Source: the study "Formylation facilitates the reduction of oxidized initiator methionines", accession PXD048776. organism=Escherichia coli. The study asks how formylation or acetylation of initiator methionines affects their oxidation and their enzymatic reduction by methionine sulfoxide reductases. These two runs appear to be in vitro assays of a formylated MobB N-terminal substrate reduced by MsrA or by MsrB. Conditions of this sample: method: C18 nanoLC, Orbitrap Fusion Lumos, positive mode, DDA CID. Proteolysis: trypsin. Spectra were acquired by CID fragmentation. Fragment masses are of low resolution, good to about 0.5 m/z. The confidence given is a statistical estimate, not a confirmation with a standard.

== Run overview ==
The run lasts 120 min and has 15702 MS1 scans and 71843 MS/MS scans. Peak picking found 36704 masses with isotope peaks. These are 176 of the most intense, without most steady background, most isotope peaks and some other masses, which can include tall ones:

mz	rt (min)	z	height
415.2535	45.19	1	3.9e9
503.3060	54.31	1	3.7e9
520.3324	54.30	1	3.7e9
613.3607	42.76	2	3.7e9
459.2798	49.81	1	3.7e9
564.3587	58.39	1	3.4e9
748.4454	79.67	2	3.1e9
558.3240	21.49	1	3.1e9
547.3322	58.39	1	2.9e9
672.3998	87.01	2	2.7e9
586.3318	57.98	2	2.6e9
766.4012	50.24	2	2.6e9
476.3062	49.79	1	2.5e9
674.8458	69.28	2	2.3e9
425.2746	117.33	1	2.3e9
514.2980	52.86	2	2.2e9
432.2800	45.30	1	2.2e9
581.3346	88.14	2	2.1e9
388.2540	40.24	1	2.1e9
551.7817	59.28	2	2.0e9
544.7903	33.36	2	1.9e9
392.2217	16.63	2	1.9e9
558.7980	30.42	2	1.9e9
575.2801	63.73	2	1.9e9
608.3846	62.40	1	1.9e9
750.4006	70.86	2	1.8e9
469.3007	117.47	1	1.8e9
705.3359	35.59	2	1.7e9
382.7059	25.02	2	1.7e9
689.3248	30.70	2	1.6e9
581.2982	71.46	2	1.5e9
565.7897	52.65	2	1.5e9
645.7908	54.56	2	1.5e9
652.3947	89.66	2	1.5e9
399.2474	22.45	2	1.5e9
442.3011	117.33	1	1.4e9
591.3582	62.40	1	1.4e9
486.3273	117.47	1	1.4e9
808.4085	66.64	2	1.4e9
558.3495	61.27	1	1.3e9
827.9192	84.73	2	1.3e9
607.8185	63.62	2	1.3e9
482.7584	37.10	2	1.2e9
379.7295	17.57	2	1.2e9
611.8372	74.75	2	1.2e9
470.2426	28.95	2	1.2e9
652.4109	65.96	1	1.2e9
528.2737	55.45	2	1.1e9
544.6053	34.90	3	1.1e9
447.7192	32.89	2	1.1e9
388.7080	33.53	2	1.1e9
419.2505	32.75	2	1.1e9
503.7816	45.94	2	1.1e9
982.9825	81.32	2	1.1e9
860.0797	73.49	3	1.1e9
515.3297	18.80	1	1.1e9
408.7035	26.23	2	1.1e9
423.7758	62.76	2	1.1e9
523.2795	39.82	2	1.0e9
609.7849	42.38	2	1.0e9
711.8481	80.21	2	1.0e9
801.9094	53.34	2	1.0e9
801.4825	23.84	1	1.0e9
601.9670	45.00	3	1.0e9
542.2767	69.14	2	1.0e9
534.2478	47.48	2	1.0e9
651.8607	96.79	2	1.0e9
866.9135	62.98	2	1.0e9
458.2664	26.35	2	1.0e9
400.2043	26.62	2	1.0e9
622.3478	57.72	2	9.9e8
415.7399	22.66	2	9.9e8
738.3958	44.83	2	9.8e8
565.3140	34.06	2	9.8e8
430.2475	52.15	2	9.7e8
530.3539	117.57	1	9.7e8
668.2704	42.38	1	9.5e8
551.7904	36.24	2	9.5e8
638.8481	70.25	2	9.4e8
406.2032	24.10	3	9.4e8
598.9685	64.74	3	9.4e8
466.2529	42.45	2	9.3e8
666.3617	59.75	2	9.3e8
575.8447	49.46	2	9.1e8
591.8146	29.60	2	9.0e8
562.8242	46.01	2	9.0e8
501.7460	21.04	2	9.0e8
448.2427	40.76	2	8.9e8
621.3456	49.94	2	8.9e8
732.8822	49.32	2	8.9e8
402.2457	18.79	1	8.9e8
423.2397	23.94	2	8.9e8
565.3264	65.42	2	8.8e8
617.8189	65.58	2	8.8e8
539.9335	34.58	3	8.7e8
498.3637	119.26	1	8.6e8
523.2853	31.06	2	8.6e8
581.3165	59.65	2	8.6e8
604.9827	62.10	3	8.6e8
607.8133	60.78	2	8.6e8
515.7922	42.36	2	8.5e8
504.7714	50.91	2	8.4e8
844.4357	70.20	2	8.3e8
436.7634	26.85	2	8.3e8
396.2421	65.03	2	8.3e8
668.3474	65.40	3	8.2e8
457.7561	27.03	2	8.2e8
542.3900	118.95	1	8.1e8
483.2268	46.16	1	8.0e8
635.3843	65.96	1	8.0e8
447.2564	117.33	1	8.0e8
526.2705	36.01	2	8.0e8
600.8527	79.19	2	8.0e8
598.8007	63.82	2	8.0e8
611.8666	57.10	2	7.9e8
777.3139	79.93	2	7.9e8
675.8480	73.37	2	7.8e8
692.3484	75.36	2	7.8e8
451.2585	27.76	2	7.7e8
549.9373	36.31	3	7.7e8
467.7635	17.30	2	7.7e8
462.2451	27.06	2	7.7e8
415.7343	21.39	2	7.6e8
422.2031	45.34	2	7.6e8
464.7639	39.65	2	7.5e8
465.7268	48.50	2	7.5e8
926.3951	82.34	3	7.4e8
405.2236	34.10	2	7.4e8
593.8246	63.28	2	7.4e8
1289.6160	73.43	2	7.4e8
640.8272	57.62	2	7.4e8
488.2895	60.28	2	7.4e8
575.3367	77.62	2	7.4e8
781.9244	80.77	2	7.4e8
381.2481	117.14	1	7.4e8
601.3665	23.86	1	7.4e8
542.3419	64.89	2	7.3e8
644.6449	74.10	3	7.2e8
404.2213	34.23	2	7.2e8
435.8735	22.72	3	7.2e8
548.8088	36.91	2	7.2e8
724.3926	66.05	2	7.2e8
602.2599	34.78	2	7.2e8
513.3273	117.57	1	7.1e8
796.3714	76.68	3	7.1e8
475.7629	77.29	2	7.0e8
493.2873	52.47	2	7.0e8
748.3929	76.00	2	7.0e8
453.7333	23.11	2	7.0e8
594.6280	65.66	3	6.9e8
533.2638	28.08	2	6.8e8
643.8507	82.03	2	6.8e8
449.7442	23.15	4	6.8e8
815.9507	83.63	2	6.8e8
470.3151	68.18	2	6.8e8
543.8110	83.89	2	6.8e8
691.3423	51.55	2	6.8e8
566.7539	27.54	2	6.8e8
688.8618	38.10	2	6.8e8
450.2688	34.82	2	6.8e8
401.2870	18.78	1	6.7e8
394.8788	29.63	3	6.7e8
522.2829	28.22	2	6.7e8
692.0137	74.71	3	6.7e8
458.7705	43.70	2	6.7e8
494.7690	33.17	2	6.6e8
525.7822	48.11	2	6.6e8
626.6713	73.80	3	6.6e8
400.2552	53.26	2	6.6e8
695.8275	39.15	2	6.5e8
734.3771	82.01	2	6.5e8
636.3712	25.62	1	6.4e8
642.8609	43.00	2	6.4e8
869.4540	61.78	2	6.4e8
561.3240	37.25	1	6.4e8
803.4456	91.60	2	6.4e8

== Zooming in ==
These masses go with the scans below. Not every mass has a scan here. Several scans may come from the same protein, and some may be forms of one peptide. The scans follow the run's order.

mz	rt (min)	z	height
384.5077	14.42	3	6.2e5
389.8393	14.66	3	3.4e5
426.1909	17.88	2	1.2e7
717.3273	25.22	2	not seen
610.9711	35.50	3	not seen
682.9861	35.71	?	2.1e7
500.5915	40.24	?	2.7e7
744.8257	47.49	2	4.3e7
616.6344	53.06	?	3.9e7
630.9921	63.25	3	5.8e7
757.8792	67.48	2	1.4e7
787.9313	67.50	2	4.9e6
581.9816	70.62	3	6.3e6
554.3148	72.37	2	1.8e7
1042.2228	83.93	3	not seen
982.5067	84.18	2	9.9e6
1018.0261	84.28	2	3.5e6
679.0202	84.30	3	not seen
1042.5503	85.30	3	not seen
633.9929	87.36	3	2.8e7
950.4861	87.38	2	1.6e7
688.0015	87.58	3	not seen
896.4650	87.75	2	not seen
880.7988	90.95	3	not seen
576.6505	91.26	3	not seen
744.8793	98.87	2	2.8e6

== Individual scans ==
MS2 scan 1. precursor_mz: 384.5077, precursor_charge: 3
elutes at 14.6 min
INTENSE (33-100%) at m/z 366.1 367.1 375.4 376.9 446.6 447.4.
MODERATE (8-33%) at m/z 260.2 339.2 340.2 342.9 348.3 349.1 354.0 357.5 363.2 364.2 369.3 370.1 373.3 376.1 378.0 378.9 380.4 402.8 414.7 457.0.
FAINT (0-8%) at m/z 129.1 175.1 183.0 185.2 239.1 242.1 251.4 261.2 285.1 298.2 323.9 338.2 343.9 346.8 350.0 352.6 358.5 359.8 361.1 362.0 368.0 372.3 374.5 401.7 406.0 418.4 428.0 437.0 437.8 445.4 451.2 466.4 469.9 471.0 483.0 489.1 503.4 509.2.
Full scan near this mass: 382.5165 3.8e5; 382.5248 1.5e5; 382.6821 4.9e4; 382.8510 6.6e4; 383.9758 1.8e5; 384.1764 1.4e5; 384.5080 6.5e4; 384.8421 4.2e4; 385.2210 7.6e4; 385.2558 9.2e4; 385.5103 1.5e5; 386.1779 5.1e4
Shortlist: {"M(ox)HHAM(ox)HDLK": "85%"}
From: Fumarate reductase subunit D (frdD, P0A8Q4)
Peak labels:
mz,ion
260.2,y2
285.1,b2
366.1,y6++
375.4,y3
380.4,b6-H2O++
446.6,b7++

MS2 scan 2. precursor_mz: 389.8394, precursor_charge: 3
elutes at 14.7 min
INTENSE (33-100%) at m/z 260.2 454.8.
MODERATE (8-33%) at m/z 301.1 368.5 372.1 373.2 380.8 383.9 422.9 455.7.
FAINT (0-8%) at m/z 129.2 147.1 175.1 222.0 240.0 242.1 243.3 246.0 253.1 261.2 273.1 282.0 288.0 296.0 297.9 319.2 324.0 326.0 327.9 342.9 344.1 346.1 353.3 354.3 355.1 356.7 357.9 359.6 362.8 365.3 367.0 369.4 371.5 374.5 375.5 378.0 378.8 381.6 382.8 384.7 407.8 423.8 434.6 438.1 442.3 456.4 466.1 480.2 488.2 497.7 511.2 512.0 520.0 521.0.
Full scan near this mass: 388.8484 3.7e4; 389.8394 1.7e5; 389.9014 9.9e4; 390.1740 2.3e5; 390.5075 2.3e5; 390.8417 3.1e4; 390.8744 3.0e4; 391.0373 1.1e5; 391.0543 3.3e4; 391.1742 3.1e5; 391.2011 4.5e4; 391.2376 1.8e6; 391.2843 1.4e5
Relative to scan 1, the neutral mass is about 16.00 Da heavier. Shared peaks include scan 1's y2. Shifted by that mass, divided by the ion's charge: that scan's b2 to 301.1, b7++ to 454.8.
Shortlist: {"M(diox)HHAM(ox)HDLK": "85%"}
From: Fumarate reductase subunit D (frdD, P0A8Q4)
Peak labels:
mz,ion
260.2,y2
273.1,a2
301.1,b2
383.9,p-H2O+++
438.1,b3
454.8,b7++

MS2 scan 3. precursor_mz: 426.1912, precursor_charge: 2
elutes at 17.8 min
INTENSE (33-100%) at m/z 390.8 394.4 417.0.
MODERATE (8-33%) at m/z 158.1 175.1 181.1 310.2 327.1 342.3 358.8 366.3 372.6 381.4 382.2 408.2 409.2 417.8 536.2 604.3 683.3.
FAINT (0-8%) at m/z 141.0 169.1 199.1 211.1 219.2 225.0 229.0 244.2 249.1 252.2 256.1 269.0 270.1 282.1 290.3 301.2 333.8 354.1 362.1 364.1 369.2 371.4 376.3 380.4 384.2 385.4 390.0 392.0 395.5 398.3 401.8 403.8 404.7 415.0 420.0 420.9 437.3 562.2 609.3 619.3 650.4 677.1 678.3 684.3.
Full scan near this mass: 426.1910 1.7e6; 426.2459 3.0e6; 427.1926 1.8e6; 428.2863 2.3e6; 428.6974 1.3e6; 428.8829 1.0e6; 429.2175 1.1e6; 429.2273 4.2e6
Shortlist: {"APM(ox)VM(ox)DR": "99%"}
From: 2-hydroxy-3-oxopropionate reductase (garR, P0ABQ2)
Peak labels:
mz,ion
141.0,a2
158.1,y1-NH3
169.1,b2
175.1,y1
290.3,y2
342.3,y5++
390.8,y6++
417.0,p-H2O++
437.3,y3
536.2,y4
562.2,b5
677.1,b6
683.3,y5
684.3,y5 isotope

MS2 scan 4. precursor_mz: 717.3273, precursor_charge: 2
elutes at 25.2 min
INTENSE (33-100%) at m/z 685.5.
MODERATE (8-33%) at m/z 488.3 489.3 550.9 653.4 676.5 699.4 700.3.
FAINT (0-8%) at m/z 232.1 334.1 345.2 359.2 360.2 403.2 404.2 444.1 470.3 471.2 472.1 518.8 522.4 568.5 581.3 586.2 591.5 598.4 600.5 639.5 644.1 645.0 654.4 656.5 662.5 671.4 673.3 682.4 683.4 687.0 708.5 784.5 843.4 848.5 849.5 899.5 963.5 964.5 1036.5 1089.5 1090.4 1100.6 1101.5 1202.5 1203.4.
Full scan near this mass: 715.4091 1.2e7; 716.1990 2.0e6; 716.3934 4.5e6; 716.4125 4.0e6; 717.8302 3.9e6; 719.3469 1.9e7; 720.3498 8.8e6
Shortlist: {"M(ox)SVHDQEM(ox)VIGR": "99%"}
From: Dye-decolorizing peroxidase YfeX (yfeX, P76536)
Peak labels:
mz,ion
345.2,y3
471.2,b4
472.1,b4 isotope
550.9,y9++
586.2,b5
591.5,y5
600.5,y10++
708.5,p-H2O++
843.4,b7
848.5,y7
849.5,y7 isotope
963.5,y8
964.5,y8 isotope
1089.5,b9
1090.4,b9 isotope
1100.6,y9
1101.5,y9 isotope
1202.5,b10
1203.4,b10 isotope

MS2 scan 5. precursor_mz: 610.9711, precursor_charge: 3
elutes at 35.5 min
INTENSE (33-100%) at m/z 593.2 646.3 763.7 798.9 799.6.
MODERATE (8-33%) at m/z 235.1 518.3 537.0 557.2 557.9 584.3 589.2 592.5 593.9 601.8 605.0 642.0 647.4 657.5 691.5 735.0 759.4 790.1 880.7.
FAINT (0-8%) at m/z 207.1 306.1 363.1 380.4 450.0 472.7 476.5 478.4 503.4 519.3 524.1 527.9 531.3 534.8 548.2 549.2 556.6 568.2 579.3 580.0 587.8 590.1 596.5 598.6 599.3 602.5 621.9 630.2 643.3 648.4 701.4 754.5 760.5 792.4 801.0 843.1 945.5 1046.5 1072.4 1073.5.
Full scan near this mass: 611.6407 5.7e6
Shortlist: {"AM(diox)AGSVVHTGEIGAGNVTK": "90%"}
From: 2-hydroxy-3-oxopropionate reductase (garR, P0ABQ2)
Peak labels:
mz,ion
207.1,a2
235.1,b2
306.1,b3
363.1,b4
518.3,y5
519.3,y5 isotope
531.3,b6-H2O
537.0,b11++
549.2,b6
584.3,b12-H2O++
589.2,y6
590.1,y6 isotope
592.5,y12++
593.2,b12++
605.0,p-H2O+++
621.9,b13++
642.0,y13++
646.3,y7
647.4,y7 isotope
657.5,b14++
691.5,y14++
735.0,y15++
759.4,y8
760.5,y8 isotope
763.7,y16++
790.1,y17-H2O++
792.4,b17++
798.9,y17++
843.1,b18++
880.7,y18++
945.5,y10
1046.5,y11
1072.4,b11
1073.5,b11 isotope

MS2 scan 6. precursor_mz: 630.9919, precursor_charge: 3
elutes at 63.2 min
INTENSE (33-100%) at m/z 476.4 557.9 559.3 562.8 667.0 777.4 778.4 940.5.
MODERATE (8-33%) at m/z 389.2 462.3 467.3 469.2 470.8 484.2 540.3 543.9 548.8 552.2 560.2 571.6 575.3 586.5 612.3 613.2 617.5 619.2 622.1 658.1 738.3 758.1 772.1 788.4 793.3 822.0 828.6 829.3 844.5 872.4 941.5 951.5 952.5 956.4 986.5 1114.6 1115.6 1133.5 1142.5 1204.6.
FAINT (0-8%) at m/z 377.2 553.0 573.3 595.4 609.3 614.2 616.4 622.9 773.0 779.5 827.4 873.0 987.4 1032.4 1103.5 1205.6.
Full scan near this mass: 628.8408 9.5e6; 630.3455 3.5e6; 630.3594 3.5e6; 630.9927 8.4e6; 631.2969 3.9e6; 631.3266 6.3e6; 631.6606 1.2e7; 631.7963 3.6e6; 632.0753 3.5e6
Shortlist: {"FTKPVTGGYYFAPSLDK": "99%"}
From: Dye-decolorizing peroxidase YfeX (yfeX, P76536)
Peak labels:
mz,ion
377.2,b3
389.2,y7++
462.3,y4
467.3,b9-H2O++
470.8,y8++
476.4,b9++
552.2,y9++
557.9,b10++
559.3,y5
560.2,y5 isotope
573.3,b5
609.3,y11++
612.3,y6-H2O
667.0,b12++
758.1,y14++
777.4,y7
778.4,y7 isotope
788.4,b8
822.0,y15++
872.4,y16++
940.5,y8
941.5,y8 isotope
951.5,b9
952.5,b9 isotope
1103.5,y9
1114.6,b10
1115.6,b10 isotope

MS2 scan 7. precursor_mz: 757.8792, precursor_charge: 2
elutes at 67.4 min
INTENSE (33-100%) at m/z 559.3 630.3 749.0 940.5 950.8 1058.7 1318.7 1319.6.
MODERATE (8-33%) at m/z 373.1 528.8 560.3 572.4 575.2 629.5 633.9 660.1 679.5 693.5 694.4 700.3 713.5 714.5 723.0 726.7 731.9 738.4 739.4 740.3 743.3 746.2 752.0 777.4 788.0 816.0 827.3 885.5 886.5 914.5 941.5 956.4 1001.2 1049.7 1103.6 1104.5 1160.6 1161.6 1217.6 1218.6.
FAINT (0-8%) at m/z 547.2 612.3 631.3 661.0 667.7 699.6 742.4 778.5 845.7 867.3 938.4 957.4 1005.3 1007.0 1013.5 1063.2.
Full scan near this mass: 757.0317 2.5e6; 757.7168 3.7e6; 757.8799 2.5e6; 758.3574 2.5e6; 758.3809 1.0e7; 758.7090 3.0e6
Compared with scan 6, this peptide measures about 376.21 Da lighter. The peaks in common include scan 6's y5, y7, y8 and y9. Shifted by that mass: that scan's b9 to 575.2 (b6 here), b10 to 738.4 (b7 here).
Shortlist: {"PVTGGYYFAPSLDK": "99%"}
From: Dye-decolorizing peroxidase YfeX (yfeX, P76536)
Peak labels:
mz,ion
547.2,a6
559.3,y5
560.3,y5 isotope
575.2,b6
612.3,y6-H2O
630.3,y6
631.3,y6 isotope
738.4,b7
749.0,p-H2O++
777.4,y7
778.5,y7 isotope
867.3,b8-H2O
885.5,b8
886.5,b8 isotope
938.4,b9-H2O
940.5,y8
941.5,y8 isotope
956.4,b9
957.4,b9 isotope
1103.6,y9
1104.5,y9 isotope
1160.6,y10
1161.6,y10 isotope
1217.6,y11
1218.6,y11 isotope
1318.7,y12
1319.6,y12 isotope

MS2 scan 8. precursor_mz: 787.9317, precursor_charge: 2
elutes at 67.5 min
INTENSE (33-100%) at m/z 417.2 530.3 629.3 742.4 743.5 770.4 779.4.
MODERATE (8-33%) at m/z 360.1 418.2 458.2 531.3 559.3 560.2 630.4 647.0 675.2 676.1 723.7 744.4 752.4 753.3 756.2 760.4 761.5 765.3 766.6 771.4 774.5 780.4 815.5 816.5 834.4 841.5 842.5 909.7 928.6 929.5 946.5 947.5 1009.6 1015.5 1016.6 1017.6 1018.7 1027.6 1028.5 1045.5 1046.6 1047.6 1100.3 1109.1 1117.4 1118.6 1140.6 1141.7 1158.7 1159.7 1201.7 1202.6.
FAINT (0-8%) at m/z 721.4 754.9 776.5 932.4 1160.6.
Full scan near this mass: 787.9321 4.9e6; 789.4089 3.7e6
Shortlist: {"LLM(ox)GESSVLVLGGQR": "99%"}
From: Epimerase family protein YfcH (yfcH, P77775)
Peak labels:
mz,ion
360.1,y3
417.2,y4
418.2,y4 isotope
530.3,y5
531.3,y5 isotope
560.2,b5
629.3,y6
742.4,y7
841.5,y8
928.6,y9
946.5,b9
947.5,b9 isotope
1015.5,y10
1045.5,b10
1140.6,b11-H2O
1158.7,b11
1201.7,y12

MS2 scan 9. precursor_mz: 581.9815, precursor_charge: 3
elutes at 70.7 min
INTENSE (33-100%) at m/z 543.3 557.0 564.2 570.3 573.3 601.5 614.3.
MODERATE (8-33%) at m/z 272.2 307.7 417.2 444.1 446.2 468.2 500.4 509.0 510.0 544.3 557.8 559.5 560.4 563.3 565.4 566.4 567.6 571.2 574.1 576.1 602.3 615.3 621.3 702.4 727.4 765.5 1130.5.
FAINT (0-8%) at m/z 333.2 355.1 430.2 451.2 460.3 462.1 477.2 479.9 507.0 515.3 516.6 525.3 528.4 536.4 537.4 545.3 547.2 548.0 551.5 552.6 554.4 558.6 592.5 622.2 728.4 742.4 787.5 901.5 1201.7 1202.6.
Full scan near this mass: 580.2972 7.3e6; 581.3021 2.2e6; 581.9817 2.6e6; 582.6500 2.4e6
Shortlist: {"PGTVLIDM(ox)SSIAPLASR": "99%"}
From: 2-hydroxy-3-oxopropionate reductase (garR, P0ABQ2)
Peak labels:
mz,ion
272.2,y5++
307.7,y6++
333.2,y3
355.1,b4
446.2,y4
468.2,b5
500.4,b10-H2O++
543.3,y5
544.3,y5 isotope
557.0,b11-H2O++
563.3,b6-H2O
573.3,y11-H2O++
576.1,p-H2O+++
601.5,b12++
614.3,y6
615.3,y6 isotope
727.4,y7
728.4,y7 isotope
901.5,y9
1130.5,b11
1201.7,b12
1202.6,b12 isotope

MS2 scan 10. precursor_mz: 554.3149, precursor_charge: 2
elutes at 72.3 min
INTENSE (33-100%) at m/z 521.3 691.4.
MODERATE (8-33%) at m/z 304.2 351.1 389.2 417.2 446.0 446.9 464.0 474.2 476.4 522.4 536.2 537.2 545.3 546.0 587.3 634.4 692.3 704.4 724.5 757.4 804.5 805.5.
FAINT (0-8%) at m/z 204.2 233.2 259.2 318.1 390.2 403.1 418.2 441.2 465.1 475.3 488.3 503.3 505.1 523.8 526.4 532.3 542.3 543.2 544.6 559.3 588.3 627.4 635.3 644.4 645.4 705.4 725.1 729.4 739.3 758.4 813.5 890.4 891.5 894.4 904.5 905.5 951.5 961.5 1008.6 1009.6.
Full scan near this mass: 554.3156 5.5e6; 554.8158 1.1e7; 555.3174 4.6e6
Shortlist: {"VGFIGLGIM(ox)GK": "99%"}
From: 2-hydroxy-3-oxopropionate reductase (garR, P0ABQ2)
Peak labels:
mz,ion
204.2,y2
304.2,b3
351.1,y3
389.2,a4
417.2,b4
418.2,b4 isotope
474.2,b5
475.3,b5 isotope
476.4,y9++
521.3,y5
522.4,y5 isotope
545.3,p-H2O++
559.3,a6
587.3,b6
588.3,b6 isotope
634.4,y6
635.3,y6 isotope
644.4,b7
691.4,y7
692.3,y7 isotope
729.4,a8
739.3,b8-H2O
757.4,b8
758.4,b8 isotope
804.5,y8
805.5,y8 isotope
904.5,b9
905.5,b9 isotope
951.5,y9
961.5,b10
1008.6,y10
1009.6,y10 isotope

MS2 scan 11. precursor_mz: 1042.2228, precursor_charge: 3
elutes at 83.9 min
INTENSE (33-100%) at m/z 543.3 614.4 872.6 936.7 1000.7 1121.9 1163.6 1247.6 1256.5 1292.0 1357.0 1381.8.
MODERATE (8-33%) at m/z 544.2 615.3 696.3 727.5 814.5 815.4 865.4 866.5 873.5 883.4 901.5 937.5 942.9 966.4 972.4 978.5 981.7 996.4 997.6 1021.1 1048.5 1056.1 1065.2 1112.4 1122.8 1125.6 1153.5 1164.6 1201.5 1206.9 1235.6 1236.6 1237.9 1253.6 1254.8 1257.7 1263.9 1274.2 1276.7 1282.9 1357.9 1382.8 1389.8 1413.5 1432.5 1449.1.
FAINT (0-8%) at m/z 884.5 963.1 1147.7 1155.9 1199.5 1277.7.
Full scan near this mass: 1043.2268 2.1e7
Compared with scan 9, this peptide measures about 1380.72 Da heavier. Shared peaks include that scan's y5, y6, y7 and y9. Moved by the same mass, divided by the ion's charge: that scan's b12++ to 1292.0 (b26++ here).
Shortlist: {"EVALGENGIIEGAKPGTVLIDM(ox)SSIAPLASR": "99%"}
From: 2-hydroxy-3-oxopropionate reductase (garR, P0ABQ2)
Peak labels:
mz,ion
543.3,y5
544.2,y5 isotope
614.4,y6
615.3,y6 isotope
696.3,b7-NH3
727.5,y7
814.5,y8
865.4,b9-H2O
872.6,y17++
883.4,b9
901.5,y9
936.7,y18++
963.1,y19-H2O++
978.5,b10-H2O
981.7,b20++
996.4,b10
1000.7,y20++
1048.5,y10
1065.2,y21++
1121.9,y22++
1125.6,b11
1155.9,b23++
1163.6,y11
1199.5,b24++
1206.9,y24++
1235.6,b13-H2O
1253.6,b13
1254.8,b13 isotope
1256.5,b25++
1263.9,y25++
1276.7,y12
1277.7,y12 isotope
1282.9,b26-H2O++
1292.0,b26++
1357.0,y27++
1381.8,b14
1382.8,b14 isotope
1389.8,y13
1413.5,y28++
1432.5,b29++
1449.1,y29++

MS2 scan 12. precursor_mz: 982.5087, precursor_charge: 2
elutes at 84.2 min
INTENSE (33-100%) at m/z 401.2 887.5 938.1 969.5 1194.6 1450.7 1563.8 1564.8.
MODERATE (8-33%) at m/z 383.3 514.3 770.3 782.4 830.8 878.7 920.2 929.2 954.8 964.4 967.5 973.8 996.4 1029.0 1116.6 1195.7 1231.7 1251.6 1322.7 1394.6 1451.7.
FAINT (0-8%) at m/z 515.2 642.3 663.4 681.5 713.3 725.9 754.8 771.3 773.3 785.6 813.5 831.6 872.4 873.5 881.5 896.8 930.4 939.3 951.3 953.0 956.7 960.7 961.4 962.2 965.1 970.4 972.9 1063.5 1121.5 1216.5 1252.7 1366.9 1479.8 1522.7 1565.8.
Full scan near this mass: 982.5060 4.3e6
Shortlist: {"DLANALDTSHGVGAQLPLTA": "99%"}
From: 2-hydroxy-3-oxopropionate reductase (garR, P0ABQ2)
Peak labels:
mz,ion
383.3,y4-H2O
401.2,y4
514.3,y5
515.2,y5 isotope
642.3,y6
725.9,b15++
770.3,y8
771.3,y8 isotope
782.4,b16++
887.5,b18++
938.1,b19++
973.8,p-H2O++
1063.5,y11
1194.6,b12
1195.7,b12 isotope
1251.6,y13 or b13
1322.7,b14
1450.7,b15
1451.7,b15 isotope
1479.8,y15
1563.8,b16
1564.8,b16 isotope

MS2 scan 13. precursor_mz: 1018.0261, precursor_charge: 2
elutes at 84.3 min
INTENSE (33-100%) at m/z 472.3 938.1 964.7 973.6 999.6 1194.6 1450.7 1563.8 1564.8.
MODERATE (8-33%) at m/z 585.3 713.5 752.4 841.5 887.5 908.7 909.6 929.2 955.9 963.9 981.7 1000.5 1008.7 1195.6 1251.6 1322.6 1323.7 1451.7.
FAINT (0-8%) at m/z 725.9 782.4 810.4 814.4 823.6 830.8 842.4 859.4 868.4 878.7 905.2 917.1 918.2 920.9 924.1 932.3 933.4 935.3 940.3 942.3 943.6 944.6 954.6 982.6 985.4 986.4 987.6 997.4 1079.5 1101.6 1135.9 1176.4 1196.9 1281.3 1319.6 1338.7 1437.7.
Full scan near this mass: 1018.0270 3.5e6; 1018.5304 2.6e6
Against scan 12, the neutral mass is about 71.03 Da heavier. The peaks in common include scan 12's b12, b15, b16, b18++ and b19++. Shifted by that mass: scan 12's y4 to 472.3 (y5 here), y5 to 585.3 (y6 here), y6 to 713.5 (y7 here), y8 to 841.5 (y9 here).
Shortlist: {"DLANALDTSHGVGAQLPLTAA": "99%"}
From: 2-hydroxy-3-oxopropionate reductase (garR, P0ABQ2)
Peak labels:
mz,ion
472.3,y5
585.3,y6
713.5,y7
814.4,b8
841.5,y9
842.4,y9 isotope
868.4,y18++
887.5,b18++
938.1,b19++
973.6,b20++
1194.6,b12
1195.6,b12 isotope
1251.6,b13
1322.6,b14 or y14
1437.7,y15
1450.7,b15
1451.7,b15 isotope
1563.8,b16
1564.8,b16 isotope

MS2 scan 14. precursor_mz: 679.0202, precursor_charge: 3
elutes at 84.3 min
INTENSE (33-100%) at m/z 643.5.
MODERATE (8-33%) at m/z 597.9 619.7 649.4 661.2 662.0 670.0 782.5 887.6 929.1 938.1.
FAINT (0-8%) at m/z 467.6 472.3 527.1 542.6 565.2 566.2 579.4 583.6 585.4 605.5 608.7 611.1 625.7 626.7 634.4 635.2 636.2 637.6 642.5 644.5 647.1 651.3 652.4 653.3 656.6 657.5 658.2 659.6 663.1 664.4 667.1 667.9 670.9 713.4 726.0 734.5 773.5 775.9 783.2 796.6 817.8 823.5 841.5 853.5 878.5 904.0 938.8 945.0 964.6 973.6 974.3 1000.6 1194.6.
The same neutral mass as scan 13, at another charge and at about the same time. Recurring here: scan 13's b12, b18++, b19++, b20++, y5, y6 and y9.
Shortlist: {"DLANALDTSHGVGAQLPLTAA": "99%"}
From: 2-hydroxy-3-oxopropionate reductase (garR, P0ABQ2)
Peak labels:
mz,ion
472.3,y5
585.4,y6
597.9,b12++
726.0,b15++
775.9,y16++
782.5,b16++
823.5,y9-H2O
841.5,y9
887.6,b18++
904.0,y19++
929.1,b19-H2O++
938.1,b19++
973.6,b20++
1194.6,b12

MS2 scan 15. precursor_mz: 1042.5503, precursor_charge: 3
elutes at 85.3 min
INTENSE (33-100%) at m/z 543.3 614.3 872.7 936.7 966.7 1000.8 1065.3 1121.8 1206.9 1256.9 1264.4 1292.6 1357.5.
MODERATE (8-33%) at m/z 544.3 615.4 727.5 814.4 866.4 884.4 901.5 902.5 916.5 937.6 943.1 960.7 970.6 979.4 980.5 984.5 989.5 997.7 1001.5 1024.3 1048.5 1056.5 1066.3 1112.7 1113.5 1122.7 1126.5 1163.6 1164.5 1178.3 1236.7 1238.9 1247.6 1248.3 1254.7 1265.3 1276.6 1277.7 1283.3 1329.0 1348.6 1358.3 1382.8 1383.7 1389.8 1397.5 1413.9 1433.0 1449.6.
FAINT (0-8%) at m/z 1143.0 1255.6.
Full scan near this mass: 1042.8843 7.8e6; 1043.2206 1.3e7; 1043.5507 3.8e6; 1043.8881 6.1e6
Compared with scan 11, this peptide measures about 0.98 Da heavier. The peaks in common include scan 11's y17++, y18++, y20++, y21++, y22++, y24++, y25++ and y28++.
Shortlist: {"EVALGEN(deam)GIIEGAKPGTVLIDM(ox)SSIAPLASR": "95%"}
From: 2-hydroxy-3-oxopropionate reductase (garR, P0ABQ2)
Peak labels:
mz,ion
543.3,y5
544.3,y5 isotope
614.3,y6
615.4,y6 isotope
727.5,y7
814.4,y8
866.4,b9-H2O
872.7,y17++
884.4,b9
901.5,y9
902.5,y9 isotope
916.5,b19-H2O++
936.7,y18++
943.1,y28+++
966.7,y29+++
1000.8,y20++
1048.5,y10
1065.3,y21++
1121.8,y22++
1126.5,b11
1163.6,y11
1164.5,y11 isotope
1178.3,y23++
1206.9,y24++
1236.7,b13-H2O
1254.7,b13
1255.6,b13 isotope
1256.9,b25++
1264.4,y25++
1276.6,y12
1277.7,y12 isotope
1283.3,b26-H2O++
1292.6,b26++
1329.0,y26++
1357.5,y27++
1382.8,b14
1383.7,b14 isotope
1389.8,y13
1397.5,b28++
1413.9,y28++
1433.0,b29++
1449.6,y29++

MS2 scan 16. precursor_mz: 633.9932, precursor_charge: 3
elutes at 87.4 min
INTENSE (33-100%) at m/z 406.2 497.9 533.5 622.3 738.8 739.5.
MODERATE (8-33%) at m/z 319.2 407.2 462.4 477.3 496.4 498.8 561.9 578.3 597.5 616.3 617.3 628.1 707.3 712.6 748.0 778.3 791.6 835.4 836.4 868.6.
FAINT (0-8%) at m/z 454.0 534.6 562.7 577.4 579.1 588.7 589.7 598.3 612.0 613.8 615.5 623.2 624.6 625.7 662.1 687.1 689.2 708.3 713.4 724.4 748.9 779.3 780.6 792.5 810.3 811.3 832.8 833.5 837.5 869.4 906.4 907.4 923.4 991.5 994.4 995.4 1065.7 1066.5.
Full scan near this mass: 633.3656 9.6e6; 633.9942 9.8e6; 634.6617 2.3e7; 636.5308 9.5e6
Shortlist: {"NPEAIADVIAAGAETASTAK": "99%"}
From: 2-hydroxy-3-oxopropionate reductase (garR, P0ABQ2)
Peak labels:
mz,ion
319.2,y3
406.2,y4
407.2,y4 isotope
462.4,b9++
477.3,y5
497.9,b10++
533.5,b11++
561.9,b12++
578.3,y6
579.1,y6 isotope
597.5,b13++
628.1,p-H2O+++
707.3,y7
708.3,y7 isotope
712.6,b15++
738.8,b16-H2O++
748.0,b16++
778.3,y8
779.3,y8 isotope
780.6,y17++
791.6,b17++
810.3,b8
835.4,y9
836.4,y9 isotope
868.6,b19-H2O++
923.4,b9
994.4,b10
995.4,b10 isotope
1065.7,b11
1066.5,b11 isotope

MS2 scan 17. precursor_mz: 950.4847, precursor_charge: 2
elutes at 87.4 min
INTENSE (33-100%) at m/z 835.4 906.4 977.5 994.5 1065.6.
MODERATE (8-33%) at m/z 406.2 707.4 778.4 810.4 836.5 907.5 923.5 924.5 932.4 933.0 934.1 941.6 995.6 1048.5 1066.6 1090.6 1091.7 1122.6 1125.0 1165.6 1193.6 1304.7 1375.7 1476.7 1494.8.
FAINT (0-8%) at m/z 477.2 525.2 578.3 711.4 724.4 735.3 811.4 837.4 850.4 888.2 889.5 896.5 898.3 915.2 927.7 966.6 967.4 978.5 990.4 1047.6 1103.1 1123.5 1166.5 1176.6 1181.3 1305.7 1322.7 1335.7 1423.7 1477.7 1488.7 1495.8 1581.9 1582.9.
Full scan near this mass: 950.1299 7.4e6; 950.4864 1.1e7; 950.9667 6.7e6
Same neutral mass as scan 16, in a different charge state and at about the same time. The peaks in common include that scan's b9, b10, b11, y4, y5, y7, y8 and y9.
Shortlist: {"NPEAIADVIAAGAETASTAK": "99%"}
From: 2-hydroxy-3-oxopropionate reductase (garR, P0ABQ2)
Peak labels:
mz,ion
406.2,y4
477.2,y5
525.2,b5
707.4,y7
711.4,b7
778.4,y8
810.4,b8
811.4,b8 isotope
835.4,y9
836.5,y9 isotope
906.4,y10
907.5,y10 isotope
923.5,b9
924.5,b9 isotope
941.6,p-H2O++
966.6,a10
977.5,y11
978.5,y11 isotope
994.5,b10
995.6,b10 isotope
1047.6,b11-H2O
1048.5,b11-NH3
1065.6,b11
1066.6,b11 isotope
1090.6,y12
1091.7,y12 isotope
1122.6,b12
1123.5,b12 isotope
1165.6,a13
1176.6,b13-NH3
1193.6,b13
1304.7,y14
1322.7,b14
1375.7,y15
1423.7,b15
1476.7,b16-H2O
1488.7,y16
1494.8,b16
1495.8,b16 isotope
1581.9,b17
1582.9,b17 isotope

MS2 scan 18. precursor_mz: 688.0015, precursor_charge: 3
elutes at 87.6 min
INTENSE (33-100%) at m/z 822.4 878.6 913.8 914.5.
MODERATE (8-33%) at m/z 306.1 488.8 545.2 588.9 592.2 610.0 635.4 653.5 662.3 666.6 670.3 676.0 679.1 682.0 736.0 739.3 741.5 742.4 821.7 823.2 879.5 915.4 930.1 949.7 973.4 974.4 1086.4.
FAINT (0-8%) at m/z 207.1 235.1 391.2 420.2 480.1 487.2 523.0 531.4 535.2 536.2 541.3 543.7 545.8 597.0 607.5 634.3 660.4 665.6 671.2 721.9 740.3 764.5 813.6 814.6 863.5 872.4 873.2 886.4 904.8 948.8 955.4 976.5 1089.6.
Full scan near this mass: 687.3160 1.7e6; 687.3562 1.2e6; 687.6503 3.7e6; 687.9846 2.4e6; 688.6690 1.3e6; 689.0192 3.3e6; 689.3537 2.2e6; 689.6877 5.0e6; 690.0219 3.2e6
Shortlist: {"LHNIEQQLLSM(ox)FGDTDGK": "99%"}
From: Dye-decolorizing peroxidase YfeX (yfeX, P76536)
Peak labels:
mz,ion
420.2,y4
487.2,y9++
488.8,b8++
535.2,y5
543.7,y10++
545.2,b9++
588.9,b10++
592.2,y6
607.5,b5
653.5,b11-H2O++
662.3,b11++
682.0,p-H2O+++
736.0,b12++
739.3,y7
740.3,y7 isotope
764.5,b13++
822.4,b14++
863.5,b7
872.4,b15++
886.4,y8
930.1,b16++
949.7,b17-H2O++
955.4,y9-H2O
973.4,y9
974.4,y9 isotope
976.5,b8
1086.4,y10
1089.6,b9

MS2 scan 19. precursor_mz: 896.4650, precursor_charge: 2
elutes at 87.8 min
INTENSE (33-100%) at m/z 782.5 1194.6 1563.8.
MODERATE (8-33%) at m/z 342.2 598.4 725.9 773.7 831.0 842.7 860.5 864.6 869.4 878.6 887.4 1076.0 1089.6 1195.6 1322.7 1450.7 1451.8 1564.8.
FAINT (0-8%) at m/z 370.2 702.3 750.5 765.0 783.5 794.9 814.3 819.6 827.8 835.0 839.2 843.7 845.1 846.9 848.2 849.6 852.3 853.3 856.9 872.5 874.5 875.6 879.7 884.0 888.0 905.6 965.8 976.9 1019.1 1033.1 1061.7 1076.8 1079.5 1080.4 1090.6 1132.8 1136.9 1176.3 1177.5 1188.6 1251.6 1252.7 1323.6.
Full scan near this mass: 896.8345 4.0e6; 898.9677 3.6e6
Relative to scan 12, this peptide measures about 172.09 Da lighter. Shared peaks include scan 12's b14, b15 and b15++. Moved by the same mass: that scan's y5 to 342.2 (y3 here).
Shortlist: {"DLANALDTSHGVGAQLPL": "95%", "DALNALDTSHGVGAQLPL": "5%"}
The order of two neighbouring residues is in doubt.
From: 2-hydroxy-3-oxopropionate reductase (garR, P0ABQ2)
Peak labels (best match):
mz,ion
342.2,y3
598.4,b6 or y6
725.9,b15++
773.7,y16-H2O++ or b16-H2O++
782.5,y16++ or b16++
814.3,b8
831.0,b17++
839.2,y17++
874.5,y9-NH3
887.4,p-H2O++
1061.7,y11-H2O
1079.5,y11
1194.6,y12
1195.6,y12 isotope
1251.6,b13
1252.7,b13 isotope
1322.7,b14
1323.6,b14 isotope
1450.7,b15
1451.8,b15 isotope
1563.8,y16
1564.8,y16 isotope

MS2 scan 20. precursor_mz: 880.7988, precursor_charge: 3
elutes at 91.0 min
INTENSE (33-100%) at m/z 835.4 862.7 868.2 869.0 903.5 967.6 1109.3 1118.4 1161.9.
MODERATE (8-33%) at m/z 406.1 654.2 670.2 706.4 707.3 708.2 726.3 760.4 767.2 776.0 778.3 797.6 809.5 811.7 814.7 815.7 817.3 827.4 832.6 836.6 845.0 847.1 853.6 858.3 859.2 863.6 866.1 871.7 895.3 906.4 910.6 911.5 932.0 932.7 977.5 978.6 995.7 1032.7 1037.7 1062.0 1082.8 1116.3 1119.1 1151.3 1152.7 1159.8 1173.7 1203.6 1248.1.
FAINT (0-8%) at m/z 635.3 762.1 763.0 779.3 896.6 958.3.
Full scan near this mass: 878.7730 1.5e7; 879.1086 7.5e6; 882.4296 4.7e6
Compared with scan 16, this peptide measures about 740.42 Da heavier. The peaks in common include that scan's y4, y7, y8 and y9. Moved by the same mass, divided by the ion's charge: scan 16's b9++ to 832.6 (b16++ here), b10++ to 868.2 (b17++ here), b11++ to 903.5 (b18++ here), b12++ to 932.0 (b19++ here), b13++ to 967.6 (b20++ here).
Shortlist: {"SLVVADRNPEAIADVIAAGAETASTAK": "99%"}
From: 2-hydroxy-3-oxopropionate reductase (garR, P0ABQ2)
Peak labels:
mz,ion
406.1,y4
707.3,y7
708.2,y7 isotope
726.3,b14++
760.4,y8-H2O
776.0,b15++
778.3,y8
779.3,y8 isotope
832.6,b16++
835.4,y9
836.6,y9 isotope
845.0,y18++
868.2,b17++
903.5,b18++
906.4,y10
932.0,b19++
958.3,b20-H2O++
967.6,b20++
977.5,y11
978.6,y11 isotope
1082.8,b22++
1109.3,b23-H2O++
1118.4,b23++
1152.7,b11 or b24-H2O++
1161.9,b24++
1248.1,b26++

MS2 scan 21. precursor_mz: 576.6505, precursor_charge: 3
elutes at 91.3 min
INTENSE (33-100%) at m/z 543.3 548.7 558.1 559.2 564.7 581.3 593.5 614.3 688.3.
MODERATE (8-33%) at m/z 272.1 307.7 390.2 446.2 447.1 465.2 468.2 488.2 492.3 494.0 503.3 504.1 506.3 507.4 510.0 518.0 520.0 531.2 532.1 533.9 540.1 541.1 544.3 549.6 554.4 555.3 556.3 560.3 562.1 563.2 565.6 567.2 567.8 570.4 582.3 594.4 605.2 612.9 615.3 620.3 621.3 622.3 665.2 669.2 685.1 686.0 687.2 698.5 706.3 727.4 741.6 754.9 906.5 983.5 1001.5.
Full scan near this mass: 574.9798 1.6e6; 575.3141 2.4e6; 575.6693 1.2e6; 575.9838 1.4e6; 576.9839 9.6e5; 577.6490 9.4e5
Relative to scan 9, this peptide measures about 15.99 Da lighter. The peaks in common include that scan's b5, y4, y5, y6 and y7. Moved by the same mass, divided by the ion's charge: scan 9's b12++ to 593.5.
Shortlist: {"PGTVLIDMSSIAPLASR": "90%"}
From: 2-hydroxy-3-oxopropionate reductase (garR, P0ABQ2)
Peak labels:
mz,ion
446.2,y4
468.2,b5
543.3,y5
544.3,y5 isotope
548.7,b11-H2O++
558.1,b11++
581.3,b6
582.3,b6 isotope
593.5,b12++
614.3,y6
615.3,y6 isotope
698.5,b14++
727.4,y7
1001.5,b10

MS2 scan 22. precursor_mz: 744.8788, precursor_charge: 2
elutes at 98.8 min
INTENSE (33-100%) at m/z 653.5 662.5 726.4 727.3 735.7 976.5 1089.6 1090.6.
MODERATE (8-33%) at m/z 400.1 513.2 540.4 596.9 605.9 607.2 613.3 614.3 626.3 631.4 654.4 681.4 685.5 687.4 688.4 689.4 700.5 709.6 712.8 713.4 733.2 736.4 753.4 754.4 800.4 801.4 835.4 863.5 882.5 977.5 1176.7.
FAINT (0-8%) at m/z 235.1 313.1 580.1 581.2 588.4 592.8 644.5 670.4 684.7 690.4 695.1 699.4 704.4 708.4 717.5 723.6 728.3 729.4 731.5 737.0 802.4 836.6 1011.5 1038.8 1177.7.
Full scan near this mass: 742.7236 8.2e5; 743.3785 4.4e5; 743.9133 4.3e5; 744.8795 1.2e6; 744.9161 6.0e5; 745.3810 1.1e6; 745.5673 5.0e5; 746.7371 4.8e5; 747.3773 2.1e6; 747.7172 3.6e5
Relative to scan 18, the neutral mass is about 573.24 Da lighter. Recurring here: scan 18's b5, b7, b8, b9 and b11++. Moved by the same mass: scan 18's y8 to 313.1 (y2 here), y9 to 400.1 (y3 here), y10 to 513.2 (y4 here).
Shortlist: {"LHNIEQQLLSM(ox)F": "99%"}
From: Dye-decolorizing peroxidase YfeX (yfeX, P76536)
Peak labels:
mz,ion
313.1,y2
400.1,y3
513.2,y4
607.2,b5
626.3,y5
662.5,b11++
688.4,y11++
717.5,b6-H2O
735.7,p-H2O++
754.4,y6
835.4,a7
863.5,b7
882.5,y7
976.5,b8
977.5,b8 isotope
1011.5,y8
1089.6,b9
1090.6,b9 isotope
1176.7,b10
1177.7,b10 isotope

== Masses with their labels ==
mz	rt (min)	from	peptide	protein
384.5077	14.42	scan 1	M(ox)HHAM(ox)HDLK	frdD
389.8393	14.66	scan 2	M(diox)HHAM(ox)HDLK	frdD
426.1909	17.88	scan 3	APM(ox)VM(ox)DR	garR
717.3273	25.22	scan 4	M(ox)SVHDQEM(ox)VIGR	yfeX
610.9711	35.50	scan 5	AM(diox)AGSVVHTGEIGAGNVTK	garR
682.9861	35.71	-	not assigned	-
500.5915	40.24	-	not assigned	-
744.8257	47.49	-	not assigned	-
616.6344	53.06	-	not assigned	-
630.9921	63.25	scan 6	FTKPVTGGYYFAPSLDK	yfeX
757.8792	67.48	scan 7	PVTGGYYFAPSLDK	yfeX
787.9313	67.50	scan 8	LLM(ox)GESSVLVLGGQR	yfcH
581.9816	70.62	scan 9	PGTVLIDM(ox)SSIAPLASR	garR
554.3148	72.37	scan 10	VGFIGLGIM(ox)GK	garR
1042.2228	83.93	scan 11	EVALGENGIIEGAKPGTVLIDM(ox)SSIAPLASR	garR
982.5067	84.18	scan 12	DLANALDTSHGVGAQLPLTA	garR
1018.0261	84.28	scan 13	DLANALDTSHGVGAQLPLTAA	garR
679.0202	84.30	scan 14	DLANALDTSHGVGAQLPLTAA	garR
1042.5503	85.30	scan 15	EVALGEN(deam)GIIEGAKPGTVLIDM(ox)SSIAPLASR	garR
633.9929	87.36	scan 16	NPEAIADVIAAGAETASTAK	garR
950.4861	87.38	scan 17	NPEAIADVIAAGAETASTAK	garR
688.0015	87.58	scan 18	LHNIEQQLLSM(ox)FGDTDGK	yfeX
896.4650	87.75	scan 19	DLANALDTSHGVGAQLPL	garR
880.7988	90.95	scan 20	SLVVADRNPEAIADVIAAGAETASTAK	garR
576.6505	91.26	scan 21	PGTVLIDMSSIAPLASR	garR
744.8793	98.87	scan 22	LHNIEQQLLSM(ox)F	yfeX

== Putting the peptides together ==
- Scans 3, 5, 9, 10, 11, 12, 13, 14, 15, 16, 17, 19, 20 and 21: 10 peptides of 2-hydroxy-3-oxopropionate reductase (garR, P0ABQ2). These scans cover residues 3-13, 25-51, 72-102, 152-170, 219-225 and 239-259 of its 294 residues.
- Scans 4, 6, 7, 18 and 22: 5 peptides of Dye-decolorizing peroxidase YfeX (yfeX, P76536). These scans cover residues 186-197, 255-272 and 279-295 of its 299 residues.